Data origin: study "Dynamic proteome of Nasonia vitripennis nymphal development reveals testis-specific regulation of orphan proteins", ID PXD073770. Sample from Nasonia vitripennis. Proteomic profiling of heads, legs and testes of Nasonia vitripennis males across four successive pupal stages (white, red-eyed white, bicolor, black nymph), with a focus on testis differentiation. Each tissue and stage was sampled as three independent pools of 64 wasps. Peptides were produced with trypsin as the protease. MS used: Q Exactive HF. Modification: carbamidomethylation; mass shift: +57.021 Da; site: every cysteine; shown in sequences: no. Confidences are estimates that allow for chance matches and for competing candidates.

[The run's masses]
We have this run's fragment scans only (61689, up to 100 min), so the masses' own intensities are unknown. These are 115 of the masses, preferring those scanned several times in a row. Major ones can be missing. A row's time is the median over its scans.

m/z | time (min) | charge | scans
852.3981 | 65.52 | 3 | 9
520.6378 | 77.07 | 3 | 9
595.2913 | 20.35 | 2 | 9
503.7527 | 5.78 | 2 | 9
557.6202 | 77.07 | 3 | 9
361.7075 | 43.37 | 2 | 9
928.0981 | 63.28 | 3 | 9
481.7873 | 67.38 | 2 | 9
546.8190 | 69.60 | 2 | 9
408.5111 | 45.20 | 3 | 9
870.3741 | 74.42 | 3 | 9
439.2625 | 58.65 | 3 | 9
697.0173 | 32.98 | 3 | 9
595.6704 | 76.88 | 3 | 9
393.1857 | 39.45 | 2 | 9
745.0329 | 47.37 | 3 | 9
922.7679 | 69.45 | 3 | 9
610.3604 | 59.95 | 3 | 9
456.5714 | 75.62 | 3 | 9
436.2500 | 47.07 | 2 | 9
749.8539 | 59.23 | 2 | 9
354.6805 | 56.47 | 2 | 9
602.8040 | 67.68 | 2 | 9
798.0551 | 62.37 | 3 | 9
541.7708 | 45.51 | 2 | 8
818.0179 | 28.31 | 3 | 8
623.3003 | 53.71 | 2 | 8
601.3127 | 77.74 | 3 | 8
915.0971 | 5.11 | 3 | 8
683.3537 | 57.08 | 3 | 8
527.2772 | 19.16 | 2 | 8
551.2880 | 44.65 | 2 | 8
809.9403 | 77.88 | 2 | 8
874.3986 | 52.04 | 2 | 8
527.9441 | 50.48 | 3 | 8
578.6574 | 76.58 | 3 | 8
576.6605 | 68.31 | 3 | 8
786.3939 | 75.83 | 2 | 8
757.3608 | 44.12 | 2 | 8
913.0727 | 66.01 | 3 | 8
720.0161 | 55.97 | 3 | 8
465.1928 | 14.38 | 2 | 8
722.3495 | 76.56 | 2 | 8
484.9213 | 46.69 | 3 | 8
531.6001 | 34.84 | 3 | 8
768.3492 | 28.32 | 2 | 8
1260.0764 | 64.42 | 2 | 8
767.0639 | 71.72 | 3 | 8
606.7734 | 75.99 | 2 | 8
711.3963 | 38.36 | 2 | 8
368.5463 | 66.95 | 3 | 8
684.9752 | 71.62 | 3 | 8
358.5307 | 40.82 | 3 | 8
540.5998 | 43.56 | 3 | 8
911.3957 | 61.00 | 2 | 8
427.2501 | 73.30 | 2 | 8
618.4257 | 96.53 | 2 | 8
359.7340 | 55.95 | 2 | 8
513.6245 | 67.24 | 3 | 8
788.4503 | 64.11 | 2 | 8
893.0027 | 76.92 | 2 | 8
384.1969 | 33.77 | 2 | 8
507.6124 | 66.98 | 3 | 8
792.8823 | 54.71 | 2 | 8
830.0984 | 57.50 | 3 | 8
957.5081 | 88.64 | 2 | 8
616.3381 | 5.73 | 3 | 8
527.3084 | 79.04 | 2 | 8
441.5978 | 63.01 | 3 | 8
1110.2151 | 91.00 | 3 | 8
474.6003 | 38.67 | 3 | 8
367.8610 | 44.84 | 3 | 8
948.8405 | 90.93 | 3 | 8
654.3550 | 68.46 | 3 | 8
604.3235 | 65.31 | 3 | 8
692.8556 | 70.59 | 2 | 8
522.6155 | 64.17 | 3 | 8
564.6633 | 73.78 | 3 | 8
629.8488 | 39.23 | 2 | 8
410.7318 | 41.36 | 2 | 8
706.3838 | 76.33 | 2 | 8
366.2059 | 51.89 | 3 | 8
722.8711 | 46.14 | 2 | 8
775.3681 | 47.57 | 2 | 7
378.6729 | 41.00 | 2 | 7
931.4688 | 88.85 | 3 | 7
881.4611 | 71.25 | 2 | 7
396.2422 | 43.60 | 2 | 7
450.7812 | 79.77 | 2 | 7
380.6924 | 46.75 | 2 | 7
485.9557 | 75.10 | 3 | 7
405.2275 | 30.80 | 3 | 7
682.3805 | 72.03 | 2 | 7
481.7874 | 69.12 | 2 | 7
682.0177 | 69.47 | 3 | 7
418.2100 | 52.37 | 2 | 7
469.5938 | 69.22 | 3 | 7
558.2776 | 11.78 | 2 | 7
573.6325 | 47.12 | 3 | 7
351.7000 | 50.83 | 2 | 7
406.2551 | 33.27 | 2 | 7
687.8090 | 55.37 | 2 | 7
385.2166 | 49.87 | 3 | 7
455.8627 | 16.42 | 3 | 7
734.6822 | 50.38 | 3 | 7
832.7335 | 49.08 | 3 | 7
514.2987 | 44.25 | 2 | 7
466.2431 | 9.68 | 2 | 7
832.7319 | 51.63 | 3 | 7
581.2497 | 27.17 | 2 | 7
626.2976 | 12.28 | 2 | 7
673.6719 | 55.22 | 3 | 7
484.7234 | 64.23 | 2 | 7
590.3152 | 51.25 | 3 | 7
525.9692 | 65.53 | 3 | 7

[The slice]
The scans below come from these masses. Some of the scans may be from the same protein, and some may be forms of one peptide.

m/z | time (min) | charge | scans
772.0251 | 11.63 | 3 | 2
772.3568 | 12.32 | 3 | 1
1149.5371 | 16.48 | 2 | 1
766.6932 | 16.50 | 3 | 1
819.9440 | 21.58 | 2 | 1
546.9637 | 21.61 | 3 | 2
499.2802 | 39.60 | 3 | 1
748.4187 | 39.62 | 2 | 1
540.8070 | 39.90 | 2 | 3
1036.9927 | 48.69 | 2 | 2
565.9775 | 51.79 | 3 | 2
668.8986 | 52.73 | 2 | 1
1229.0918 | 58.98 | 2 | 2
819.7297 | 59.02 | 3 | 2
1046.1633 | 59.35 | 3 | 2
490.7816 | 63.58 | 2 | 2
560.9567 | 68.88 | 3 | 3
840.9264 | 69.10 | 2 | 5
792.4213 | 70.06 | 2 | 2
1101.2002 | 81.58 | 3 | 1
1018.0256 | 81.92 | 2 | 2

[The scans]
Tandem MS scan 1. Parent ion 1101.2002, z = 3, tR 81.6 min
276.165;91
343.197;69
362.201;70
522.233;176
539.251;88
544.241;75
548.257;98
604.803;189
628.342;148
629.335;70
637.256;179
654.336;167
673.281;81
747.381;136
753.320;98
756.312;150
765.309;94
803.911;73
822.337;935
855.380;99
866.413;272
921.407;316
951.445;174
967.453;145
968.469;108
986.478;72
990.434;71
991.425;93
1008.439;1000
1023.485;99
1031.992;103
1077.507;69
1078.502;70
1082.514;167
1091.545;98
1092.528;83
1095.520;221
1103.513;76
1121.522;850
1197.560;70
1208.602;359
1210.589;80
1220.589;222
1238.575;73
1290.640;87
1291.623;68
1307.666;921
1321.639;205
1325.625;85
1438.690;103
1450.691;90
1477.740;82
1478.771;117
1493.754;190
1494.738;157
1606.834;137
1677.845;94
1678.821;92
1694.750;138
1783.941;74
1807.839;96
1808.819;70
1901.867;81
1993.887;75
Match: NAHSQSQITQLVWLDEETVISVGQDCNTK picked at isotope +1 (0.99)
From: Actin-interacting protein 1 (A0A7M7PXV1)
Peak annotations: {"343.197": "int. QIT", "362.201": "y3", "522.233": "y4", "539.251": "b10-H2O++", "544.241": "int. WLDE", "548.257": "b10++", "604.803": "b11++", "637.256": "y5", "654.336": "b12++", "747.381": "b13++", "753.320": "b7", "765.309": "y6", "803.911": "b14++", "822.337": "y7", "866.413": "b8", "921.407": "y8", "967.453": "b9", "990.434": "y9-H2O", "991.425": "y9-NH3", "1008.439": "y9", "1031.992": "b18-H2O++", "1077.507": "b10-H2O", "1078.502": "b10-NH3", "1095.520": "b10", "1103.513": "y10-H2O", "1121.522": "y10", "1208.602": "b11", "1220.589": "y11", "1290.640": "b12-NH3", "1307.666": "b12", "1321.639": "y12", "1450.691": "y13", "1493.754": "b13", "1606.834": "b14", "1694.750": "y15", "1807.839": "y16", "1993.887": "y17"}

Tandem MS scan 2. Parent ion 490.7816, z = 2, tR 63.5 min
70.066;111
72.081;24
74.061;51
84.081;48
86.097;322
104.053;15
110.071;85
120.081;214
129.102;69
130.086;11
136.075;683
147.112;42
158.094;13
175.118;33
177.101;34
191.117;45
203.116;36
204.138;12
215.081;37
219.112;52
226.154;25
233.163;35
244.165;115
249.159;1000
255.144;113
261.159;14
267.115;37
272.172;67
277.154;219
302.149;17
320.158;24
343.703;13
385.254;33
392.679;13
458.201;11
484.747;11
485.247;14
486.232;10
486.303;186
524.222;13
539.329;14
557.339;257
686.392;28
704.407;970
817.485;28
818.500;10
Match: YIFATLPR (0.99)
From: Actin-interacting protein 1 (A0A7M7PXV1)
Peak annotations: {"70.066": "imm P", "74.061": "imm T", "86.097": "imm L/I", "120.081": "imm F", "136.075": "imm Y", "158.094": "y1-NH3", "175.118": "y1", "191.117": "int. FA-CO", "219.112": "int. FA", "233.163": "int. IF-CO", "249.159": "a2", "255.144": "y2-NH3", "261.159": "int. IF", "272.172": "y2", "277.154": "b2", "302.149": "int. FAT-H2O", "320.158": "int. FAT", "343.703": "y6-H2O++", "385.254": "y3", "486.303": "y4", "539.329": "y5-H2O", "557.339": "y5", "686.392": "y6-H2O", "704.407": "y6", "817.485": "y7"}

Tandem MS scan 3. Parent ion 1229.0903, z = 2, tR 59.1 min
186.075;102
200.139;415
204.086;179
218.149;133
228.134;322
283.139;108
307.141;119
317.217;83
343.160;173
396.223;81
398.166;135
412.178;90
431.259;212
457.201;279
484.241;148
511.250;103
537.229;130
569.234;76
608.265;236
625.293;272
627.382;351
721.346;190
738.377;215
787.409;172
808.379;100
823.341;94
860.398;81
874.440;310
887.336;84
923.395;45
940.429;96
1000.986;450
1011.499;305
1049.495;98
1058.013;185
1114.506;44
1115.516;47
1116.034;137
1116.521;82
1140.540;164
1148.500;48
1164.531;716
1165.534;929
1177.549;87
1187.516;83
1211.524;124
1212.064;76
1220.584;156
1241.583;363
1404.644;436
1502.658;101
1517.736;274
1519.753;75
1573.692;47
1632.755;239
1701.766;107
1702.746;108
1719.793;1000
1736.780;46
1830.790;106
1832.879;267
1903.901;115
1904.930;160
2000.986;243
Match: NIDNPAISDIYTEHSCPVNVAK (0.99)
From: Actin-interacting protein 1 (A0A7M7PXV1)
Peak annotations: {"200.139": "a2", "218.149": "y2", "228.134": "b2", "283.139": "int. NPA", "317.217": "y3", "343.160": "b3", "396.223": "int. NPAI", "398.166": "int. DNPA", "431.259": "y4", "457.201": "b4", "484.241": "int. PAISD", "537.229": "b5-NH3", "608.265": "b6-NH3", "625.293": "b6", "627.382": "y6", "721.346": "b7-NH3", "738.377": "b7", "787.409": "y7", "808.379": "b8-NH3", "860.398": "y15++", "874.440": "y8", "940.429": "b9", "1000.986": "y18++", "1011.499": "y9", "1049.495": "y19-NH3++", "1058.013": "y19++", "1115.516": "y20++", "1140.540": "y10", "1220.584": "prec-NH3++", "1241.583": "y11", "1404.644": "y12", "1517.736": "y13", "1632.755": "y14", "1701.766": "y15-H2O", "1719.793": "y15", "1830.790": "b16", "1832.879": "y16", "1903.901": "y17", "2000.986": "y18"}

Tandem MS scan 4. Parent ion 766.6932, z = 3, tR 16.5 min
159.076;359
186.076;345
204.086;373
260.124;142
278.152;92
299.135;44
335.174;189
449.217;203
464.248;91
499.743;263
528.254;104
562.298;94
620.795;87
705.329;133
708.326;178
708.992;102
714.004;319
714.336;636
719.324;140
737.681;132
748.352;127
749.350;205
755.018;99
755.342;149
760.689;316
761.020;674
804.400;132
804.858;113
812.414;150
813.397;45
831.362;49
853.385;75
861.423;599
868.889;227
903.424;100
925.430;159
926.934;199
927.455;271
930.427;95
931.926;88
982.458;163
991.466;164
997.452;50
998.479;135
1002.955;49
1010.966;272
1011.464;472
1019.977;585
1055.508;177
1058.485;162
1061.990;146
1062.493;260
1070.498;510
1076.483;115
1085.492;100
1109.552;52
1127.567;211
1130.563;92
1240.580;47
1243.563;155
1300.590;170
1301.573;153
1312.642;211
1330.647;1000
Match: SATGENDRVQGQGHGNQINGMK (0.99)
From: Actin-interacting protein 1 (A0A7M7PXV1)
Peak annotations: {"159.076": "b2", "260.124": "b3", "278.152": "y2", "299.135": "b4-H2O", "335.174": "y3", "449.217": "y4", "499.743": "y9++", "528.254": "y10++", "562.298": "y5", "620.795": "y12++", "714.004": "y20+++", "714.336": "y20+++ 13C", "719.324": "b14++", "737.681": "y21+++", "760.689": "prec-H2O+++", "761.020": "prec-NH3+++", "804.400": "y7", "804.858": "b16++", "812.414": "y15++", "831.362": "b8", "861.423": "y8", "868.889": "b17++", "925.430": "b18++", "926.934": "y17++", "930.427": "b9", "982.458": "b19++", "991.466": "y18++", "998.479": "y9", "1010.966": "b20++", "1011.464": "y19-NH3++", "1019.977": "y19++", "1055.508": "y10", "1058.485": "b10", "1061.990": "y20-NH3++", "1062.493": "y20-NH3++ 13C", "1070.498": "y20++", "1076.483": "b21++", "1240.580": "y12", "1243.563": "b12", "1300.590": "b13"}

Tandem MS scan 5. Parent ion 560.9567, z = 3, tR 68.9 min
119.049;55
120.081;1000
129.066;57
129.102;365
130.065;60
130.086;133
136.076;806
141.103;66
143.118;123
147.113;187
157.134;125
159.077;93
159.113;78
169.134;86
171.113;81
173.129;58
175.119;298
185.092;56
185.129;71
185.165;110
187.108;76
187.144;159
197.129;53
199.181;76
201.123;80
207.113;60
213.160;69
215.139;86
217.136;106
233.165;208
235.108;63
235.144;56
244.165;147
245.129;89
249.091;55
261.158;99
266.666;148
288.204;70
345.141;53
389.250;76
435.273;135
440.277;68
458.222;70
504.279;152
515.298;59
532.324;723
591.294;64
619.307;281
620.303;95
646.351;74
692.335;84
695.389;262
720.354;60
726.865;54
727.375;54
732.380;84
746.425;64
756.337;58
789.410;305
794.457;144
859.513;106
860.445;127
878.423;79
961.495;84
Match: ASADIVYTAGIDDTLR (0.90)
From: Actin-interacting protein 1 (A0A7M7PXV1)
Peak annotations: {"136.076": "imm Y", "159.077": "b2", "175.119": "y1", "288.204": "y2", "345.141": "b4", "389.250": "y3", "458.222": "b5", "504.279": "y4", "619.307": "y5", "720.354": "b7", "732.380": "y6", "789.410": "y7", "860.445": "y8", "961.495": "y9"}

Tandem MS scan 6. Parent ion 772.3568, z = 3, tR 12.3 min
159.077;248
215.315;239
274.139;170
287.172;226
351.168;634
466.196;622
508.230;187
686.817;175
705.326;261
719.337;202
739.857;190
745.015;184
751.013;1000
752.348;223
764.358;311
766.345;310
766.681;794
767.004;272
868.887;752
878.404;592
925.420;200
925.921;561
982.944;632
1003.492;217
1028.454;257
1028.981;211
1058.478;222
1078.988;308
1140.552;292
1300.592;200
Compared with scan 4, the neutral mass is about 16.99 Da heavier. Shared peaks include that scan's b2, b10, b13, b14++, b17++ and b18++. Moved by the same mass, divided by the ion's charge: scan 4's y4 to 466.196, y8 to 878.404, y9++ to 508.230, y19++ to 1028.454, y20++ to 1078.988.
Match: SATGENDRVQGQGHGNQIN[Deamidated]GM[Oxidation]K (0.90)
From: Actin-interacting protein 1 (A0A7M7PXV1)
Peak annotations: {"159.077": "b2", "287.172": "y3-CH4SO", "351.168": "y3", "466.196": "y4", "508.230": "y9++", "719.337": "b14++", "751.013": "prec-CH4SO+++", "766.345": "prec-H2O+++", "766.681": "prec-NH3+++", "868.887": "b17++", "878.404": "y8", "925.420": "b18++", "982.944": "b19++", "1028.454": "y19++", "1058.478": "b10", "1078.988": "y20++", "1300.592": "b13"}

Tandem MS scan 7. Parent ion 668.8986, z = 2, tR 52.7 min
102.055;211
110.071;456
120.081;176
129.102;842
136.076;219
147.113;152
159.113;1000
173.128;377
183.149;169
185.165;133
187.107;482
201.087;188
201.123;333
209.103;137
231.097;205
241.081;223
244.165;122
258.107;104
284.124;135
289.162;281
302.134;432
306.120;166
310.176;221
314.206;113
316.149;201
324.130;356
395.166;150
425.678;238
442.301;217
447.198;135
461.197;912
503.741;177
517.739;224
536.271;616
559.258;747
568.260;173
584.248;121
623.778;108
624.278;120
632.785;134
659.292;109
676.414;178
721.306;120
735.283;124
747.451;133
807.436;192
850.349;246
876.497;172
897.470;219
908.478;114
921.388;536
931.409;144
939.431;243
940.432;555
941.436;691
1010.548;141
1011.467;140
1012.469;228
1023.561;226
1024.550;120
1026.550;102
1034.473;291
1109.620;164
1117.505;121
Match: KVVLYVVPEYK (0.90)
From: Actin-interacting protein 1 (A0A7M7PXV1)
Peak annotations: {"102.055": "imm E", "129.102": "y1-H2O", "136.076": "imm Y", "147.113": "y1", "310.176": "y2", "536.271": "y4", "897.470": "y7", "1010.548": "y8", "1109.620": "y9"}
Probable second peptide in the scan: SIIFEAPHPVVK, charge 2, m/z 668.88; its peaks: b2 201.123, b3 314.206, y4 442.301, y6 676.414, y7 747.451, y8 876.497, y9 1023.561

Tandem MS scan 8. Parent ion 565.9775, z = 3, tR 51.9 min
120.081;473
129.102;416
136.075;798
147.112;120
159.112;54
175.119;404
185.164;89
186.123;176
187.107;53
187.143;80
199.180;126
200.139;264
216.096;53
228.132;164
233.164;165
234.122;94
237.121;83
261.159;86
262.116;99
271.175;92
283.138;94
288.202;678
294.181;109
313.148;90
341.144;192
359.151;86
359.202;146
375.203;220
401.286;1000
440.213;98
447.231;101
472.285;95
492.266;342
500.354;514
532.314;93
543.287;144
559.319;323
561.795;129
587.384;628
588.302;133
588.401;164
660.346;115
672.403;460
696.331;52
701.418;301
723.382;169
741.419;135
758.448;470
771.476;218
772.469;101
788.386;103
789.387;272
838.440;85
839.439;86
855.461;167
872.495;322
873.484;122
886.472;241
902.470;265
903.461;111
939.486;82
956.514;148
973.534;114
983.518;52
Match: GKNFLYTNGNSVIIR (0.98)
From: Actin-interacting protein 1 (A0A7M7PXV1)
Peak annotations: {"120.081": "imm F", "136.075": "imm Y", "159.112": "int. SV-CO", "175.119": "y1", "186.123": "b2", "187.107": "int. SV", "216.096": "int. TN", "233.164": "int. FL-CO", "234.122": "int. NF-CO", "261.159": "int. FL", "262.116": "int. NF", "271.175": "y2-NH3", "283.138": "b3-NH3", "288.202": "y2", "375.203": "int. NFL", "401.286": "y3", "447.231": "b4", "500.354": "y4", "543.287": "b5-NH3", "587.384": "y5", "723.382": "b6", "741.419": "y7-NH3", "758.448": "y7", "855.461": "y8-NH3", "872.495": "y8", "956.514": "y9-NH3", "973.534": "y9"}

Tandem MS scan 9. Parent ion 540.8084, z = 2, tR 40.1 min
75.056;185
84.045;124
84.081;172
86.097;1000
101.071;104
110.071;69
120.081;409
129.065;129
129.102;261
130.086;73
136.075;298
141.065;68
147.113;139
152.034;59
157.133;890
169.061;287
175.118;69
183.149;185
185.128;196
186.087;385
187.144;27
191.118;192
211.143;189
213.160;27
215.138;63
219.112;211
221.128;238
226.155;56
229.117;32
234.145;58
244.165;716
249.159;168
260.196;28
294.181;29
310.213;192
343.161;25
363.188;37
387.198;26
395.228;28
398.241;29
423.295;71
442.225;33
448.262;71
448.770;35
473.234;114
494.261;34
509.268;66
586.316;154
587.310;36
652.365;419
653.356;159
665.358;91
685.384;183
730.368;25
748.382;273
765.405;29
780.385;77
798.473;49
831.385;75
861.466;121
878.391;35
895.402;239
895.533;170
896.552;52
Match: GQPLVLGGDPK (0.99)
From: Actin-interacting protein 1 (A0A7M7PXV1)
Peak annotations: {"84.045": "imm Q-NH3", "84.081": "imm K-NH3", "86.097": "imm L/I", "101.071": "imm Q", "129.102": "y1-H2O", "130.086": "y1-NH3", "147.113": "y1", "169.061": "b2-NH3", "186.087": "b2", "226.155": "y2-H2O", "244.165": "y2", "310.213": "int. PLV", "343.161": "int. LGGD", "423.295": "int. PLVL", "448.262": "y9++", "473.234": "y5", "586.316": "y6", "685.384": "y7", "798.473": "y8", "895.533": "y9"}
Probable second peptide in the scan: AIDDGVNTFK, charge 2, m/z 540.27; its peaks: b2 185.128, y2 294.181, y3 395.228, y4 509.268, y6 665.358, y7 780.385

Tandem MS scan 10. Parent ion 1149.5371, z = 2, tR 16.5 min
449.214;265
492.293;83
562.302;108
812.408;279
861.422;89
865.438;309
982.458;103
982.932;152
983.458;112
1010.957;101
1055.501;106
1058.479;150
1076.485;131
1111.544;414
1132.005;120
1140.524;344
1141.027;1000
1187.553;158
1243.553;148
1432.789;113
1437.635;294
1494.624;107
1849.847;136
The same neutral mass as scan 4, in a different charge state and at about the same time. Recurring here: that scan's b19++, b20++, b21++, y4, y5, y8, y10 and y15++.
Match: SATGENDRVQGQGHGNQINGMK (0.90)
From: Actin-interacting protein 1 (A0A7M7PXV1)
Peak annotations: {"449.214": "y4", "562.302": "y5", "812.408": "y15++", "861.422": "y8", "982.458": "b19++", "1010.957": "b20++", "1055.501": "y10", "1058.479": "b10", "1076.485": "b21++", "1140.524": "prec-H2O++", "1141.027": "prec-NH3++", "1243.553": "b12", "1437.635": "b14", "1849.847": "b18"}

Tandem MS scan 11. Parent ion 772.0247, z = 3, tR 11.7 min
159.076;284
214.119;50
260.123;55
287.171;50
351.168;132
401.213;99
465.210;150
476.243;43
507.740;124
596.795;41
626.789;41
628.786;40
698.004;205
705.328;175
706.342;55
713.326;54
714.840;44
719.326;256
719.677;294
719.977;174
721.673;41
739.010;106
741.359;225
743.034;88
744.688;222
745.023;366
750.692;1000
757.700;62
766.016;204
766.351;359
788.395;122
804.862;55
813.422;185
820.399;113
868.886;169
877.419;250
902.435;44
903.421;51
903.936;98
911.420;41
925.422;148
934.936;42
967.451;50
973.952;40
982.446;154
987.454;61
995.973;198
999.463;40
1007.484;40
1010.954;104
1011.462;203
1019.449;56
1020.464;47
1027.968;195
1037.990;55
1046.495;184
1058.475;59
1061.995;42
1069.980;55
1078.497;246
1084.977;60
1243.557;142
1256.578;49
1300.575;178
Relative to scan 6, the neutral mass is about 1.00 Da lighter. Recurring here: scan 6's b2, b10, b13, b14++, b17++, b18++ and y3. Moved by the same mass, divided by the ion's charge: that scan's b19++ to 982.446, y4 to 465.210, y8 to 877.419, y9++ to 507.740, y19++ to 1027.968.
Match: SATGENDRVQGQGHGNQINGM[Oxidation]K (0.99)
From: Actin-interacting protein 1 (A0A7M7PXV1)
Peak annotations: {"159.076": "b2", "260.123": "b3", "287.171": "y3-CH4SO", "351.168": "y3", "401.213": "y4-CH4SO", "465.210": "y4", "507.740": "y9++", "596.795": "y12-CH4SO++", "628.786": "y12++", "706.342": "y6", "719.326": "b14++", "750.692": "prec-CH4SO+++", "766.016": "prec-H2O+++", "766.351": "prec-NH3+++", "804.862": "b16++", "813.422": "y8-CH4SO", "820.399": "y7", "868.886": "b17++", "877.419": "y8", "925.422": "b18++", "934.936": "y17++", "973.952": "b19-NH3++", "982.446": "b19++", "995.973": "y19-CH4SO++", "999.463": "y18++", "1010.954": "b20++", "1011.462": "b20++ 13C", "1019.449": "y19-NH3++", "1027.968": "y19++", "1046.495": "y20-CH4SO++", "1058.475": "b10", "1069.980": "y20-NH3++", "1078.497": "y20++", "1243.557": "b12", "1256.578": "y12", "1300.575": "b13"}

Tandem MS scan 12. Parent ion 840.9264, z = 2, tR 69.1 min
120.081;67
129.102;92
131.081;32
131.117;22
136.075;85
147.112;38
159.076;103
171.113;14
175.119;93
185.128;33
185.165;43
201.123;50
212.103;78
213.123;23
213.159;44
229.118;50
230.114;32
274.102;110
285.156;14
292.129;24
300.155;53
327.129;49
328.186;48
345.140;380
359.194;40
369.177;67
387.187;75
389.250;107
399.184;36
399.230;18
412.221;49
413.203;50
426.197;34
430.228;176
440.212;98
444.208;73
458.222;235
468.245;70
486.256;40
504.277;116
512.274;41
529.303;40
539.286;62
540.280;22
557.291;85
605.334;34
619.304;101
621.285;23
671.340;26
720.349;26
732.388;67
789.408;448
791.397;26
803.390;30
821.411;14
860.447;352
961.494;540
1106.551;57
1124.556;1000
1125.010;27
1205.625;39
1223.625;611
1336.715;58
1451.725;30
The same neutral mass as scan 5, at another charge and at about the same time. Shared peaks include scan 5's y1, y3, y4, y5, y6, y7, y8 and y9.
Match: ASADIVYTAGIDDTLR (0.99)
From: Actin-interacting protein 1 (A0A7M7PXV1)
Peak annotations: {"131.081": "a2", "136.075": "imm Y", "159.076": "b2", "171.113": "int. GI", "175.119": "y1", "185.165": "int. IV-CO", "201.123": "int. DI-CO", "212.103": "b3-H2O", "213.159": "int. IV", "229.118": "int. DI", "230.114": "b3", "274.102": "int. SAD", "300.155": "int. ADI", "327.129": "b4-H2O", "328.186": "int. DIV", "345.140": "b4", "387.187": "int. SADI", "389.250": "y3", "430.228": "a5", "440.212": "b5-H2O", "458.222": "b5", "504.277": "y4", "539.286": "b6-H2O", "557.291": "b6", "619.304": "y5", "720.349": "b7", "732.388": "y6", "789.408": "y7", "803.390": "b8-H2O", "860.447": "y8", "961.494": "y9", "1106.551": "y10-H2O", "1124.556": "y10", "1205.625": "y11-H2O", "1223.625": "y11", "1336.715": "y12", "1451.725": "y13"}

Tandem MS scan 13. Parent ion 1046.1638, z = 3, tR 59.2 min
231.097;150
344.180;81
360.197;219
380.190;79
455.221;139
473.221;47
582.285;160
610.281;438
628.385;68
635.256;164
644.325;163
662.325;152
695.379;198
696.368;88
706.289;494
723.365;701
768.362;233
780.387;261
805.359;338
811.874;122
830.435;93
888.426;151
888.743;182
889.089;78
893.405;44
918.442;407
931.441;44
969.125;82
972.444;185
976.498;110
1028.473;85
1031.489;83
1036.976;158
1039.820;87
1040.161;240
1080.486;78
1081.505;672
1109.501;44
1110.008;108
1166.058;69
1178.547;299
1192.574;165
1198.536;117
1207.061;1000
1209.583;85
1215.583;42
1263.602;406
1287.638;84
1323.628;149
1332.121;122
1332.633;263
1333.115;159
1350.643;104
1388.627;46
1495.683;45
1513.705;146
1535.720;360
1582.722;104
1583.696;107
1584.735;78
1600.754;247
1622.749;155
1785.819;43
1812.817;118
Match: TELEHLGPVTDASYSPDNKYLVACDANR picked at isotope +1 (0.99)
From: Actin-interacting protein 1 (A0A7M7PXV1)
Peak annotations: {"231.097": "b2", "344.180": "b3", "360.197": "y3", "380.190": "int. LEH", "455.221": "b4-H2O", "473.221": "b4", "582.285": "a5", "610.281": "b5", "635.256": "y5", "662.325": "y11++", "706.289": "y6", "723.365": "b6", "768.362": "y13++", "780.387": "b7", "805.359": "y7", "811.874": "y14++", "893.405": "y15++", "918.442": "y8", "969.125": "y26+++", "972.444": "y17++", "976.498": "b9", "1039.820": "prec-H2O+++", "1040.161": "prec-NH3+++", "1080.486": "y19++", "1081.505": "y9", "1109.501": "b20++", "1110.008": "b20++ 13C", "1166.058": "b21++", "1178.547": "y21++", "1192.574": "b11", "1198.536": "y22-NH3++", "1207.061": "y22++", "1209.583": "y10", "1215.583": "b22++", "1263.602": "b12", "1323.628": "y11", "1332.121": "y24++", "1332.633": "b13-H2O", "1350.643": "b13", "1388.627": "b25++", "1495.683": "b14-H2O", "1513.705": "b14", "1535.720": "y13", "1582.722": "b15-H2O", "1600.754": "b15", "1622.749": "y14", "1785.819": "y15", "1812.817": "b17"}

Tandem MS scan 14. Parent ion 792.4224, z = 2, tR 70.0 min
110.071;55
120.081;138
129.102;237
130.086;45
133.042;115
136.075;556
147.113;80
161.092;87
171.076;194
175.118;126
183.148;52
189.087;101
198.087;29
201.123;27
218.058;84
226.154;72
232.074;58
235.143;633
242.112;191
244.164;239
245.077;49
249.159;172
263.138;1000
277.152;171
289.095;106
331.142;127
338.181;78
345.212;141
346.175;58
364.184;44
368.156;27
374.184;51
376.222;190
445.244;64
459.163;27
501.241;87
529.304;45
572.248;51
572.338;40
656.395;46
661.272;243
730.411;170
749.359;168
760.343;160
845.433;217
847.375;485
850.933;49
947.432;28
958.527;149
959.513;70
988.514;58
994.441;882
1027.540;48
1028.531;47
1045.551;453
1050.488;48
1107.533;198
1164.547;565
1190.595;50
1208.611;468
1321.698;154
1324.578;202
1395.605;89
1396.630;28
Match: VYIYSLDGTNLTPK (0.99)
From: Actin-interacting protein 1 (A0A7M7PXV1)
Peak annotations: {"129.102": "y1-H2O", "130.086": "y1-NH3", "136.075": "imm Y", "147.113": "y1", "201.123": "int. SL", "226.154": "y2-H2O", "235.143": "a2", "244.164": "y2", "249.159": "int. YI-CO", "263.138": "b2", "277.152": "int. YI", "345.212": "y3", "346.175": "int. IYS-H2O", "364.184": "int. IYS", "376.222": "b3", "572.338": "y5", "730.411": "y7", "845.433": "y8", "958.527": "y9", "1027.540": "y10-H2O", "1028.531": "y10-NH3", "1045.551": "y10", "1190.595": "y11-H2O", "1208.611": "y11", "1321.698": "y12"}
Probable second peptide in the scan: TSACGLFSVCYYR, charge 2, m/z 792.35; its peaks: y1 175.118, b2 189.087, y2 338.181, y3 501.241, y4 661.272, y5 760.343, y6 847.375, y7 994.441, y8 1107.533, y9 1164.547, y10 1324.578

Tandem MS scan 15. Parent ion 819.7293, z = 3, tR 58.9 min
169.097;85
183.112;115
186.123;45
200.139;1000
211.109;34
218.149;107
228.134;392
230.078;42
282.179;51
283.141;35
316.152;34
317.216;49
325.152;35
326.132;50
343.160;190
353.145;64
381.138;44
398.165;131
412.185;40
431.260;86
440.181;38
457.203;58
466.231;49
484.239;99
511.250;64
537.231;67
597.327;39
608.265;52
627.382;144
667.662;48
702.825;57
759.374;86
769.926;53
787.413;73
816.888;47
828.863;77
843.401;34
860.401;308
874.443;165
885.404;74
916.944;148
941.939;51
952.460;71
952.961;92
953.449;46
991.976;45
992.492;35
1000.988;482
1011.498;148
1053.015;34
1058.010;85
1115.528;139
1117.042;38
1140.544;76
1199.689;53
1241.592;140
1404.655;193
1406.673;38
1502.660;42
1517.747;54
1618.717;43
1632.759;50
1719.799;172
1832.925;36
The same neutral mass as scan 3, at another charge and at about the same time. Shared peaks include that scan's y12, y13, y14, y15, y15++, y18++, y19++ and y20++.
Match: NIDNPAISDIYTEHSCPVNVAK (0.99)
From: Actin-interacting protein 1 (A0A7M7PXV1)
Peak annotations: {"169.097": "int. PA", "200.139": "a2", "211.109": "b2-NH3", "218.149": "y2", "228.134": "b2", "230.078": "int. DN", "282.179": "int. PAI", "283.141": "int. NPA", "317.216": "y3", "325.152": "b3-H2O", "326.132": "b3-NH3", "343.160": "b3", "398.165": "int. DNPA", "431.260": "y4", "440.181": "b4-NH3", "457.203": "b4", "484.239": "int. PAISD", "537.231": "b5-NH3", "597.327": "int. PAISDI", "608.265": "b6-NH3", "627.382": "y6", "702.825": "y12++", "759.374": "y13++", "787.413": "y7", "816.888": "y14++", "860.401": "y15++", "874.443": "y8", "916.944": "y16++", "952.460": "y17++", "952.961": "y17++ 13C", "991.976": "y18-H2O++", "1000.988": "y18++", "1011.498": "y9", "1058.010": "y19++", "1115.528": "y20++", "1140.544": "y10", "1241.592": "y11", "1404.655": "y12", "1517.747": "y13", "1632.759": "y14", "1719.799": "y15"}

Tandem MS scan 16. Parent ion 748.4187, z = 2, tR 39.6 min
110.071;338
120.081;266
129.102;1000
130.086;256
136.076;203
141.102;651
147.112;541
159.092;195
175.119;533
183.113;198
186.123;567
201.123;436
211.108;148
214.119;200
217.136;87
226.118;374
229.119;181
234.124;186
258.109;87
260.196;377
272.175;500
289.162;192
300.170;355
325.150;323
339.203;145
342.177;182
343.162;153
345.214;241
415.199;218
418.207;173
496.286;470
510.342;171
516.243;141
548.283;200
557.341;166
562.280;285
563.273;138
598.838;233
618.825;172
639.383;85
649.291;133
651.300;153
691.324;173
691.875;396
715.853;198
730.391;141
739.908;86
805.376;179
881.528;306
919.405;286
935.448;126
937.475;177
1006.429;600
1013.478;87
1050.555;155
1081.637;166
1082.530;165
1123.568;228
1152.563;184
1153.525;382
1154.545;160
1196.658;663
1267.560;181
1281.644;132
Match: IWDTVNKEHILK (0.99)
From: Actin-interacting protein 1 (A0A7M7PXV1)
Peak annotations: {"110.071": "imm H", "129.102": "y1-H2O", "130.086": "y1-NH3", "147.112": "y1", "159.092": "imm W", "260.196": "y2", "272.175": "a2", "300.170": "b2", "415.199": "b3", "510.342": "y4", "516.243": "b4", "562.280": "b9++", "598.838": "y10++", "618.825": "b10++", "639.383": "y5", "691.875": "y11++", "739.908": "prec-NH3++", "881.528": "y7", "1081.637": "y9", "1123.568": "b9", "1196.658": "y10"}

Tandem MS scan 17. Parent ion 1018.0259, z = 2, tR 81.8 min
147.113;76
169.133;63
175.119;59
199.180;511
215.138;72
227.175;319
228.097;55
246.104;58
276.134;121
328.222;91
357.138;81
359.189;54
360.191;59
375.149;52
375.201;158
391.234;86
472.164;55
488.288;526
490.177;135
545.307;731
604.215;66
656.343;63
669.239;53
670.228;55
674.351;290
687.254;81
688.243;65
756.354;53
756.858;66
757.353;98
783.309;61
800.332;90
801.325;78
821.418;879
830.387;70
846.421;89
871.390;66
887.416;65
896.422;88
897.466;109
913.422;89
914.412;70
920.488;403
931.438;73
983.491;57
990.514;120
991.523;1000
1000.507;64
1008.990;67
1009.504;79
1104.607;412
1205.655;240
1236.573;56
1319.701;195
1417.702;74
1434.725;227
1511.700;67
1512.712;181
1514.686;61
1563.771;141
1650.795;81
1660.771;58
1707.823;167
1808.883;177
Match: LITGSEDNTIAVFEGPPFK (0.99)
From: Actin-interacting protein 1 (A0A7M7PXV1)
Peak annotations: {"147.113": "y1", "199.180": "a2", "215.138": "int. IT", "227.175": "b2", "328.222": "b3", "375.149": "int. TGSE", "391.234": "y3", "488.288": "y4", "545.307": "y5", "656.343": "y6-H2O", "674.351": "y6", "821.418": "y7", "830.387": "b8", "896.422": "y17-NH3++", "913.422": "b9-H2O", "914.412": "b9-NH3", "920.488": "y8", "931.438": "b9", "991.523": "y9", "1009.504": "prec-NH3++", "1104.607": "y10", "1205.655": "y11", "1319.701": "y12", "1417.702": "y13-NH3", "1434.725": "y13", "1563.771": "y14", "1650.795": "y15", "1707.823": "y16", "1808.883": "y17"}

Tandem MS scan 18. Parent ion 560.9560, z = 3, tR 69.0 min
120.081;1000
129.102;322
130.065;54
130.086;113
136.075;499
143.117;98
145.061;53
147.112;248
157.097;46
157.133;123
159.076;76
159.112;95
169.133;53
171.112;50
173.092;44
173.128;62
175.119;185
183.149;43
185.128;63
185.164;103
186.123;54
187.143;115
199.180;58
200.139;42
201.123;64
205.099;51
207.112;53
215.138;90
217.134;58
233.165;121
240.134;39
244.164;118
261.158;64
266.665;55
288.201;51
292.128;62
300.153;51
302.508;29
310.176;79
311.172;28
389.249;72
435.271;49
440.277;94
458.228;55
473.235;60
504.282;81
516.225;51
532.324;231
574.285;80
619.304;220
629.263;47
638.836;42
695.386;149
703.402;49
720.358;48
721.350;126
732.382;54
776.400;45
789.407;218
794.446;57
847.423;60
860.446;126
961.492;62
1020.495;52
The same precursor as scan 5 and at about the same time. Shared peaks include scan 5's y2, y3, y4, y5, y6, y7, y8 and y9.
Match: ASADIVYTAGIDDTLR (0.90)
From: Actin-interacting protein 1 (A0A7M7PXV1)
Peak annotations: {"136.075": "imm Y", "159.076": "b2", "175.119": "y1", "186.123": "y3-H2O++", "288.201": "y2", "300.153": "int. ADI", "389.249": "y3", "458.228": "b5", "504.282": "y4", "619.304": "y5", "720.358": "b7", "732.382": "y6", "789.407": "y7", "860.446": "y8", "961.492": "y9"}

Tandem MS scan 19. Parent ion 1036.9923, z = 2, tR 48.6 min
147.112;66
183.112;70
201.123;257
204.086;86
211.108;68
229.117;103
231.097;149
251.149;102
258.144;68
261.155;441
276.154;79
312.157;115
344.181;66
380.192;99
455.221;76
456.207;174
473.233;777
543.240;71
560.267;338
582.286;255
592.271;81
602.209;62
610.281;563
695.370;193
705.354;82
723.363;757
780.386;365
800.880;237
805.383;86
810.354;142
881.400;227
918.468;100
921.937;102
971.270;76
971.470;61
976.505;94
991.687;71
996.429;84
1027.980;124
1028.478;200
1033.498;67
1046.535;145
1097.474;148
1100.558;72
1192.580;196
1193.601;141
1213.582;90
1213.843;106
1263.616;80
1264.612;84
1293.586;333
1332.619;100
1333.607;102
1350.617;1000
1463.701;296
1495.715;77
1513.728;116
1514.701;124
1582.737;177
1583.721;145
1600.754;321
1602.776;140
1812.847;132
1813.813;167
Match: TELEHLGPVTDASYSPDNK (0.99)
From: Actin-interacting protein 1 (A0A7M7PXV1)
Peak annotations: {"147.112": "y1", "183.112": "int. VT-H2O", "201.123": "int. VT", "231.097": "b2", "251.149": "int. HL", "261.155": "y2", "344.181": "b3", "380.192": "int. LEH", "455.221": "y4-H2O", "456.207": "y4-NH3", "543.240": "y5-NH3", "560.267": "y5", "582.286": "a5", "592.271": "b5-H2O", "610.281": "b5", "695.370": "a6", "705.354": "b6-H2O", "723.363": "b6", "780.386": "b7", "800.880": "b15++", "810.354": "y7", "881.400": "y8", "921.937": "y17++", "976.505": "b9", "996.429": "y9", "1027.980": "prec-H2O++", "1028.478": "prec-NH3++", "1097.474": "y10", "1192.580": "b11", "1263.616": "b12", "1264.612": "b12 13C", "1293.586": "y12", "1350.617": "y13", "1463.701": "y14", "1495.715": "b14-H2O", "1513.728": "b14", "1582.737": "b15-H2O", "1583.721": "y15-NH3", "1600.754": "b15", "1812.847": "b17"}

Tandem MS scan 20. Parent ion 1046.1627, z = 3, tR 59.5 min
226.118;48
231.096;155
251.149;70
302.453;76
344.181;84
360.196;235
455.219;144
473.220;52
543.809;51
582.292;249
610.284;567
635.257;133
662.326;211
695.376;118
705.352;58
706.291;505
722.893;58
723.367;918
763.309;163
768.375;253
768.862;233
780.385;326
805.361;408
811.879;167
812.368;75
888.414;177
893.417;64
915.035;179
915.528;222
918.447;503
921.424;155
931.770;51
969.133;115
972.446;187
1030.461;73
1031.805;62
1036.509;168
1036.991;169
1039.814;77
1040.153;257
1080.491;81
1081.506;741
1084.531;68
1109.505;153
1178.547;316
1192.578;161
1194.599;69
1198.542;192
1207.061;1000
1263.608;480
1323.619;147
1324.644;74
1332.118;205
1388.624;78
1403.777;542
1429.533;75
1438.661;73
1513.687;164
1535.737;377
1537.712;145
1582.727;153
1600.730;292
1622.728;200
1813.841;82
Match: TELEHLGPVTDASYSPDNKYLVACDANR picked at isotope +1 (0.99)
From: Actin-interacting protein 1 (A0A7M7PXV1)
Peak annotations: {"231.096": "b2", "251.149": "int. HL", "344.181": "b3", "360.196": "y3", "455.219": "b4-H2O", "473.220": "b4", "610.284": "b5", "635.257": "y5", "662.326": "y11++", "705.352": "b6-H2O", "706.291": "y6", "723.367": "b6", "768.375": "y13++", "780.385": "b7", "805.361": "y7", "811.879": "y14++", "893.417": "y15++", "918.447": "y8", "969.133": "y26+++", "972.446": "y17++", "1039.814": "prec-H2O+++", "1040.153": "prec-NH3+++", "1080.491": "y19++", "1081.506": "y9", "1109.505": "b20++", "1178.547": "y21++", "1192.578": "b11", "1198.542": "y22-NH3++", "1207.061": "y22++", "1263.608": "b12", "1323.619": "y24-NH3++", "1332.118": "y24++", "1388.624": "b25++", "1438.661": "y12", "1513.687": "b14", "1535.737": "y13", "1582.727": "b15-H2O", "1600.730": "b15", "1622.728": "y14"}

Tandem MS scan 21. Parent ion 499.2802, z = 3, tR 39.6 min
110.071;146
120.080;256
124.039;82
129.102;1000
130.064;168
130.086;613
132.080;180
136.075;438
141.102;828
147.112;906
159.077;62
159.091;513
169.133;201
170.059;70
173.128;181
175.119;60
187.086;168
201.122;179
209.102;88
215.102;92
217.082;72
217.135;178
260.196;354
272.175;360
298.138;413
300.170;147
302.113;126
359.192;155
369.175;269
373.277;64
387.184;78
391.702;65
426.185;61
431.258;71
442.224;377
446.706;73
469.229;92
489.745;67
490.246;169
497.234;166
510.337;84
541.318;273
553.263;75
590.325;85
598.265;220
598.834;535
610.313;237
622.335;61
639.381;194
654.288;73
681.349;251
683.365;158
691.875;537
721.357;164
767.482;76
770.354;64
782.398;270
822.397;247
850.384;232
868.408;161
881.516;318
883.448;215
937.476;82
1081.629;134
Same neutral mass as scan 16, at another charge and at about the same time. The peaks in common include that scan's y1, y2, y4, y5, y7, y9, y10++ and y11++.
Match: IWDTVNKEHILK (0.99)
From: Actin-interacting protein 1 (A0A7M7PXV1)
Peak annotations: {"110.071": "imm H", "129.102": "y1-H2O", "130.086": "y1-NH3", "147.112": "y1", "159.091": "imm W", "173.128": "int. TV-CO", "201.122": "int. TV", "217.082": "int. DT", "260.196": "y2", "272.175": "a2", "300.170": "b2", "302.113": "int. WD", "373.277": "y3", "510.337": "y4", "541.318": "y9++", "590.325": "y10-NH3++", "598.834": "y10++", "610.313": "b10-NH3++", "639.381": "y5", "683.365": "y11-NH3++", "691.875": "y11++", "767.482": "y6", "881.516": "y7", "1081.629": "y9"}

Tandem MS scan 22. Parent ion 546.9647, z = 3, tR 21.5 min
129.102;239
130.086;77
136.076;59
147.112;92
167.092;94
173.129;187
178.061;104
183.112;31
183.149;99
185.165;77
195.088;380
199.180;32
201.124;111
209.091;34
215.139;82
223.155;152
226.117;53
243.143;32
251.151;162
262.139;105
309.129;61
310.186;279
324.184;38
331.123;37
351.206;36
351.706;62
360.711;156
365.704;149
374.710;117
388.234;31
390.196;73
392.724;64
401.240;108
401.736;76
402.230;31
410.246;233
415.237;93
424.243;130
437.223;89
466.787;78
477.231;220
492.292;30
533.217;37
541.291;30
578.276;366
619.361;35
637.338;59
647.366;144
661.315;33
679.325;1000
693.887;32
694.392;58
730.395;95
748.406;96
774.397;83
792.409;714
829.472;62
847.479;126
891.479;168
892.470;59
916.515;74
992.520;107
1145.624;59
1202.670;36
Match: GHNKPITVLTTSQDK (0.99)
From: Actin-interacting protein 1 (A0A7M7PXV1)
Peak annotations: {"129.102": "y1-H2O", "130.086": "y1-NH3", "147.112": "y1", "167.092": "a2", "173.129": "int. TV-CO", "183.112": "int. TV-H2O", "195.088": "b2", "201.124": "int. TV", "215.139": "int. IT", "243.143": "int. NK", "262.139": "y2", "309.129": "b3", "324.184": "b6++", "331.123": "int. SQD", "365.704": "b7-H2O++", "374.710": "b7++", "390.196": "y3", "415.237": "b8-H2O++", "424.243": "b8++", "437.223": "b4", "477.231": "y4", "541.291": "prec-NH3+++", "578.276": "y5", "647.366": "b6", "661.315": "y6-H2O", "679.325": "y6", "730.395": "b7-H2O", "748.406": "b7", "774.397": "y7-H2O", "792.409": "y7", "829.472": "b8-H2O", "847.479": "b8", "891.479": "y8", "992.520": "y9", "1145.624": "b11-NH3", "1202.670": "y11"}

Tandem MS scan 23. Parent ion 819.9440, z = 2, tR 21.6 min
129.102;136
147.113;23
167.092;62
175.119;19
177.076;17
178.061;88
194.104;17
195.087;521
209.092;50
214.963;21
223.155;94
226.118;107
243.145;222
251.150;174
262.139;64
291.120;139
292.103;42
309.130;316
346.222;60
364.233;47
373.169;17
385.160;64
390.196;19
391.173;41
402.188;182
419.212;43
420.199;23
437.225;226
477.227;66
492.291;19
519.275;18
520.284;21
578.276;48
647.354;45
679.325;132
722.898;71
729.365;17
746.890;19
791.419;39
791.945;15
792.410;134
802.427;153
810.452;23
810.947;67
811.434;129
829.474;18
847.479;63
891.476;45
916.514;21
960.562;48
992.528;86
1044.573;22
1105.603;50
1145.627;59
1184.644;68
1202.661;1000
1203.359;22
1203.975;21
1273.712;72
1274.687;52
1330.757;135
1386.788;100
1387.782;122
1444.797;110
Same neutral mass as scan 22, in a different charge state and at about the same time. Shared peaks include scan 22's y3, y4, y5, y6, y7, y8, y9 and y11.
Match: GHNKPITVLTTSQDK (0.99)
From: Actin-interacting protein 1 (A0A7M7PXV1)
Peak annotations: {"129.102": "y1-H2O", "147.113": "y1", "167.092": "a2", "177.076": "b2-H2O", "195.087": "b2", "243.145": "int. NK", "262.139": "y2", "291.120": "b3-H2O", "292.103": "b3-NH3", "309.130": "b3", "373.169": "y3-NH3", "390.196": "y3", "419.212": "b4-H2O", "420.199": "b4-NH3", "437.225": "b4", "477.227": "y4", "578.276": "y5", "647.354": "b6", "679.325": "y6", "722.898": "y13++", "746.890": "b14++", "792.410": "y7", "810.947": "prec-H2O++", "811.434": "prec-NH3++", "829.474": "b8-H2O", "847.479": "b8", "891.476": "y8", "960.562": "b9", "992.528": "y9", "1044.573": "b10-NH3", "1105.603": "y10", "1145.627": "b11-NH3", "1184.644": "y11-H2O", "1202.661": "y11", "1330.757": "y12", "1444.797": "y13"}

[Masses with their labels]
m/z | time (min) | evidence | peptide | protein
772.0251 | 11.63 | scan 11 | SATGENDRVQGQGHGNQINGM[Oxidation]K | Actin-interacting protein 1 (A0A7M7PXV1)
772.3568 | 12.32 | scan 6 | SATGENDRVQGQGHGNQIN[Deamidated]GM[Oxidation]K | Actin-interacting protein 1 (A0A7M7PXV1)
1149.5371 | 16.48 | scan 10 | SATGENDRVQGQGHGNQINGMK | Actin-interacting protein 1 (A0A7M7PXV1)
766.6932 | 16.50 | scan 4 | SATGENDRVQGQGHGNQINGMK | Actin-interacting protein 1 (A0A7M7PXV1)
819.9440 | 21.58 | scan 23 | GHNKPITVLTTSQDK | Actin-interacting protein 1 (A0A7M7PXV1)
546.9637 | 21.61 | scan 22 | GHNKPITVLTTSQDK | Actin-interacting protein 1 (A0A7M7PXV1)
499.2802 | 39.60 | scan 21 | IWDTVNKEHILK | Actin-interacting protein 1 (A0A7M7PXV1)
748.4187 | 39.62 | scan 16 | IWDTVNKEHILK | Actin-interacting protein 1 (A0A7M7PXV1)
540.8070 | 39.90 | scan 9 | GQPLVLGGDPK | Actin-interacting protein 1 (A0A7M7PXV1)
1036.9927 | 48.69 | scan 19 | TELEHLGPVTDASYSPDNK | Actin-interacting protein 1 (A0A7M7PXV1)
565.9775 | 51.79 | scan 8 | GKNFLYTNGNSVIIR | Actin-interacting protein 1 (A0A7M7PXV1)
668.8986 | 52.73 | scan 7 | KVVLYVVPEYK | Actin-interacting protein 1 (A0A7M7PXV1)
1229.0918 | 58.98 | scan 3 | NIDNPAISDIYTEHSCPVNVAK | Actin-interacting protein 1 (A0A7M7PXV1)
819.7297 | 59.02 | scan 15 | NIDNPAISDIYTEHSCPVNVAK | Actin-interacting protein 1 (A0A7M7PXV1)
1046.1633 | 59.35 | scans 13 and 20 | TELEHLGPVTDASYSPDNKYLVACDANR picked at isotope +1 | Actin-interacting protein 1 (A0A7M7PXV1)
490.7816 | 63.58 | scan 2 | YIFATLPR | Actin-interacting protein 1 (A0A7M7PXV1)
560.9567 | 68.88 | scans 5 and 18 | ASADIVYTAGIDDTLR | Actin-interacting protein 1 (A0A7M7PXV1)
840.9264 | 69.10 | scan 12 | ASADIVYTAGIDDTLR | Actin-interacting protein 1 (A0A7M7PXV1)
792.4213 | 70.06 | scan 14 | VYIYSLDGTNLTPK | Actin-interacting protein 1 (A0A7M7PXV1)
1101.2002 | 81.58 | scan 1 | NAHSQSQITQLVWLDEETVISVGQDCNTK picked at isotope +1 | Actin-interacting protein 1 (A0A7M7PXV1)
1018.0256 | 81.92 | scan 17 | LITGSEDNTIAVFEGPPFK | Actin-interacting protein 1 (A0A7M7PXV1)

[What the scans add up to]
- Scans 1, 2, 3, 4, 5, 6, 7, 8, 9, 10, 11, 12, 13, 14, 15, 16, 17, 18, 19, 20, 21, 22 and 23: 14 peptides of Actin-interacting protein 1 (A0A7M7PXV1). These scans cover residues 7-14, 18-65, 84-95, 162-180, 317-331, 348-385, 464-516 and 568-596 of its 603 residues.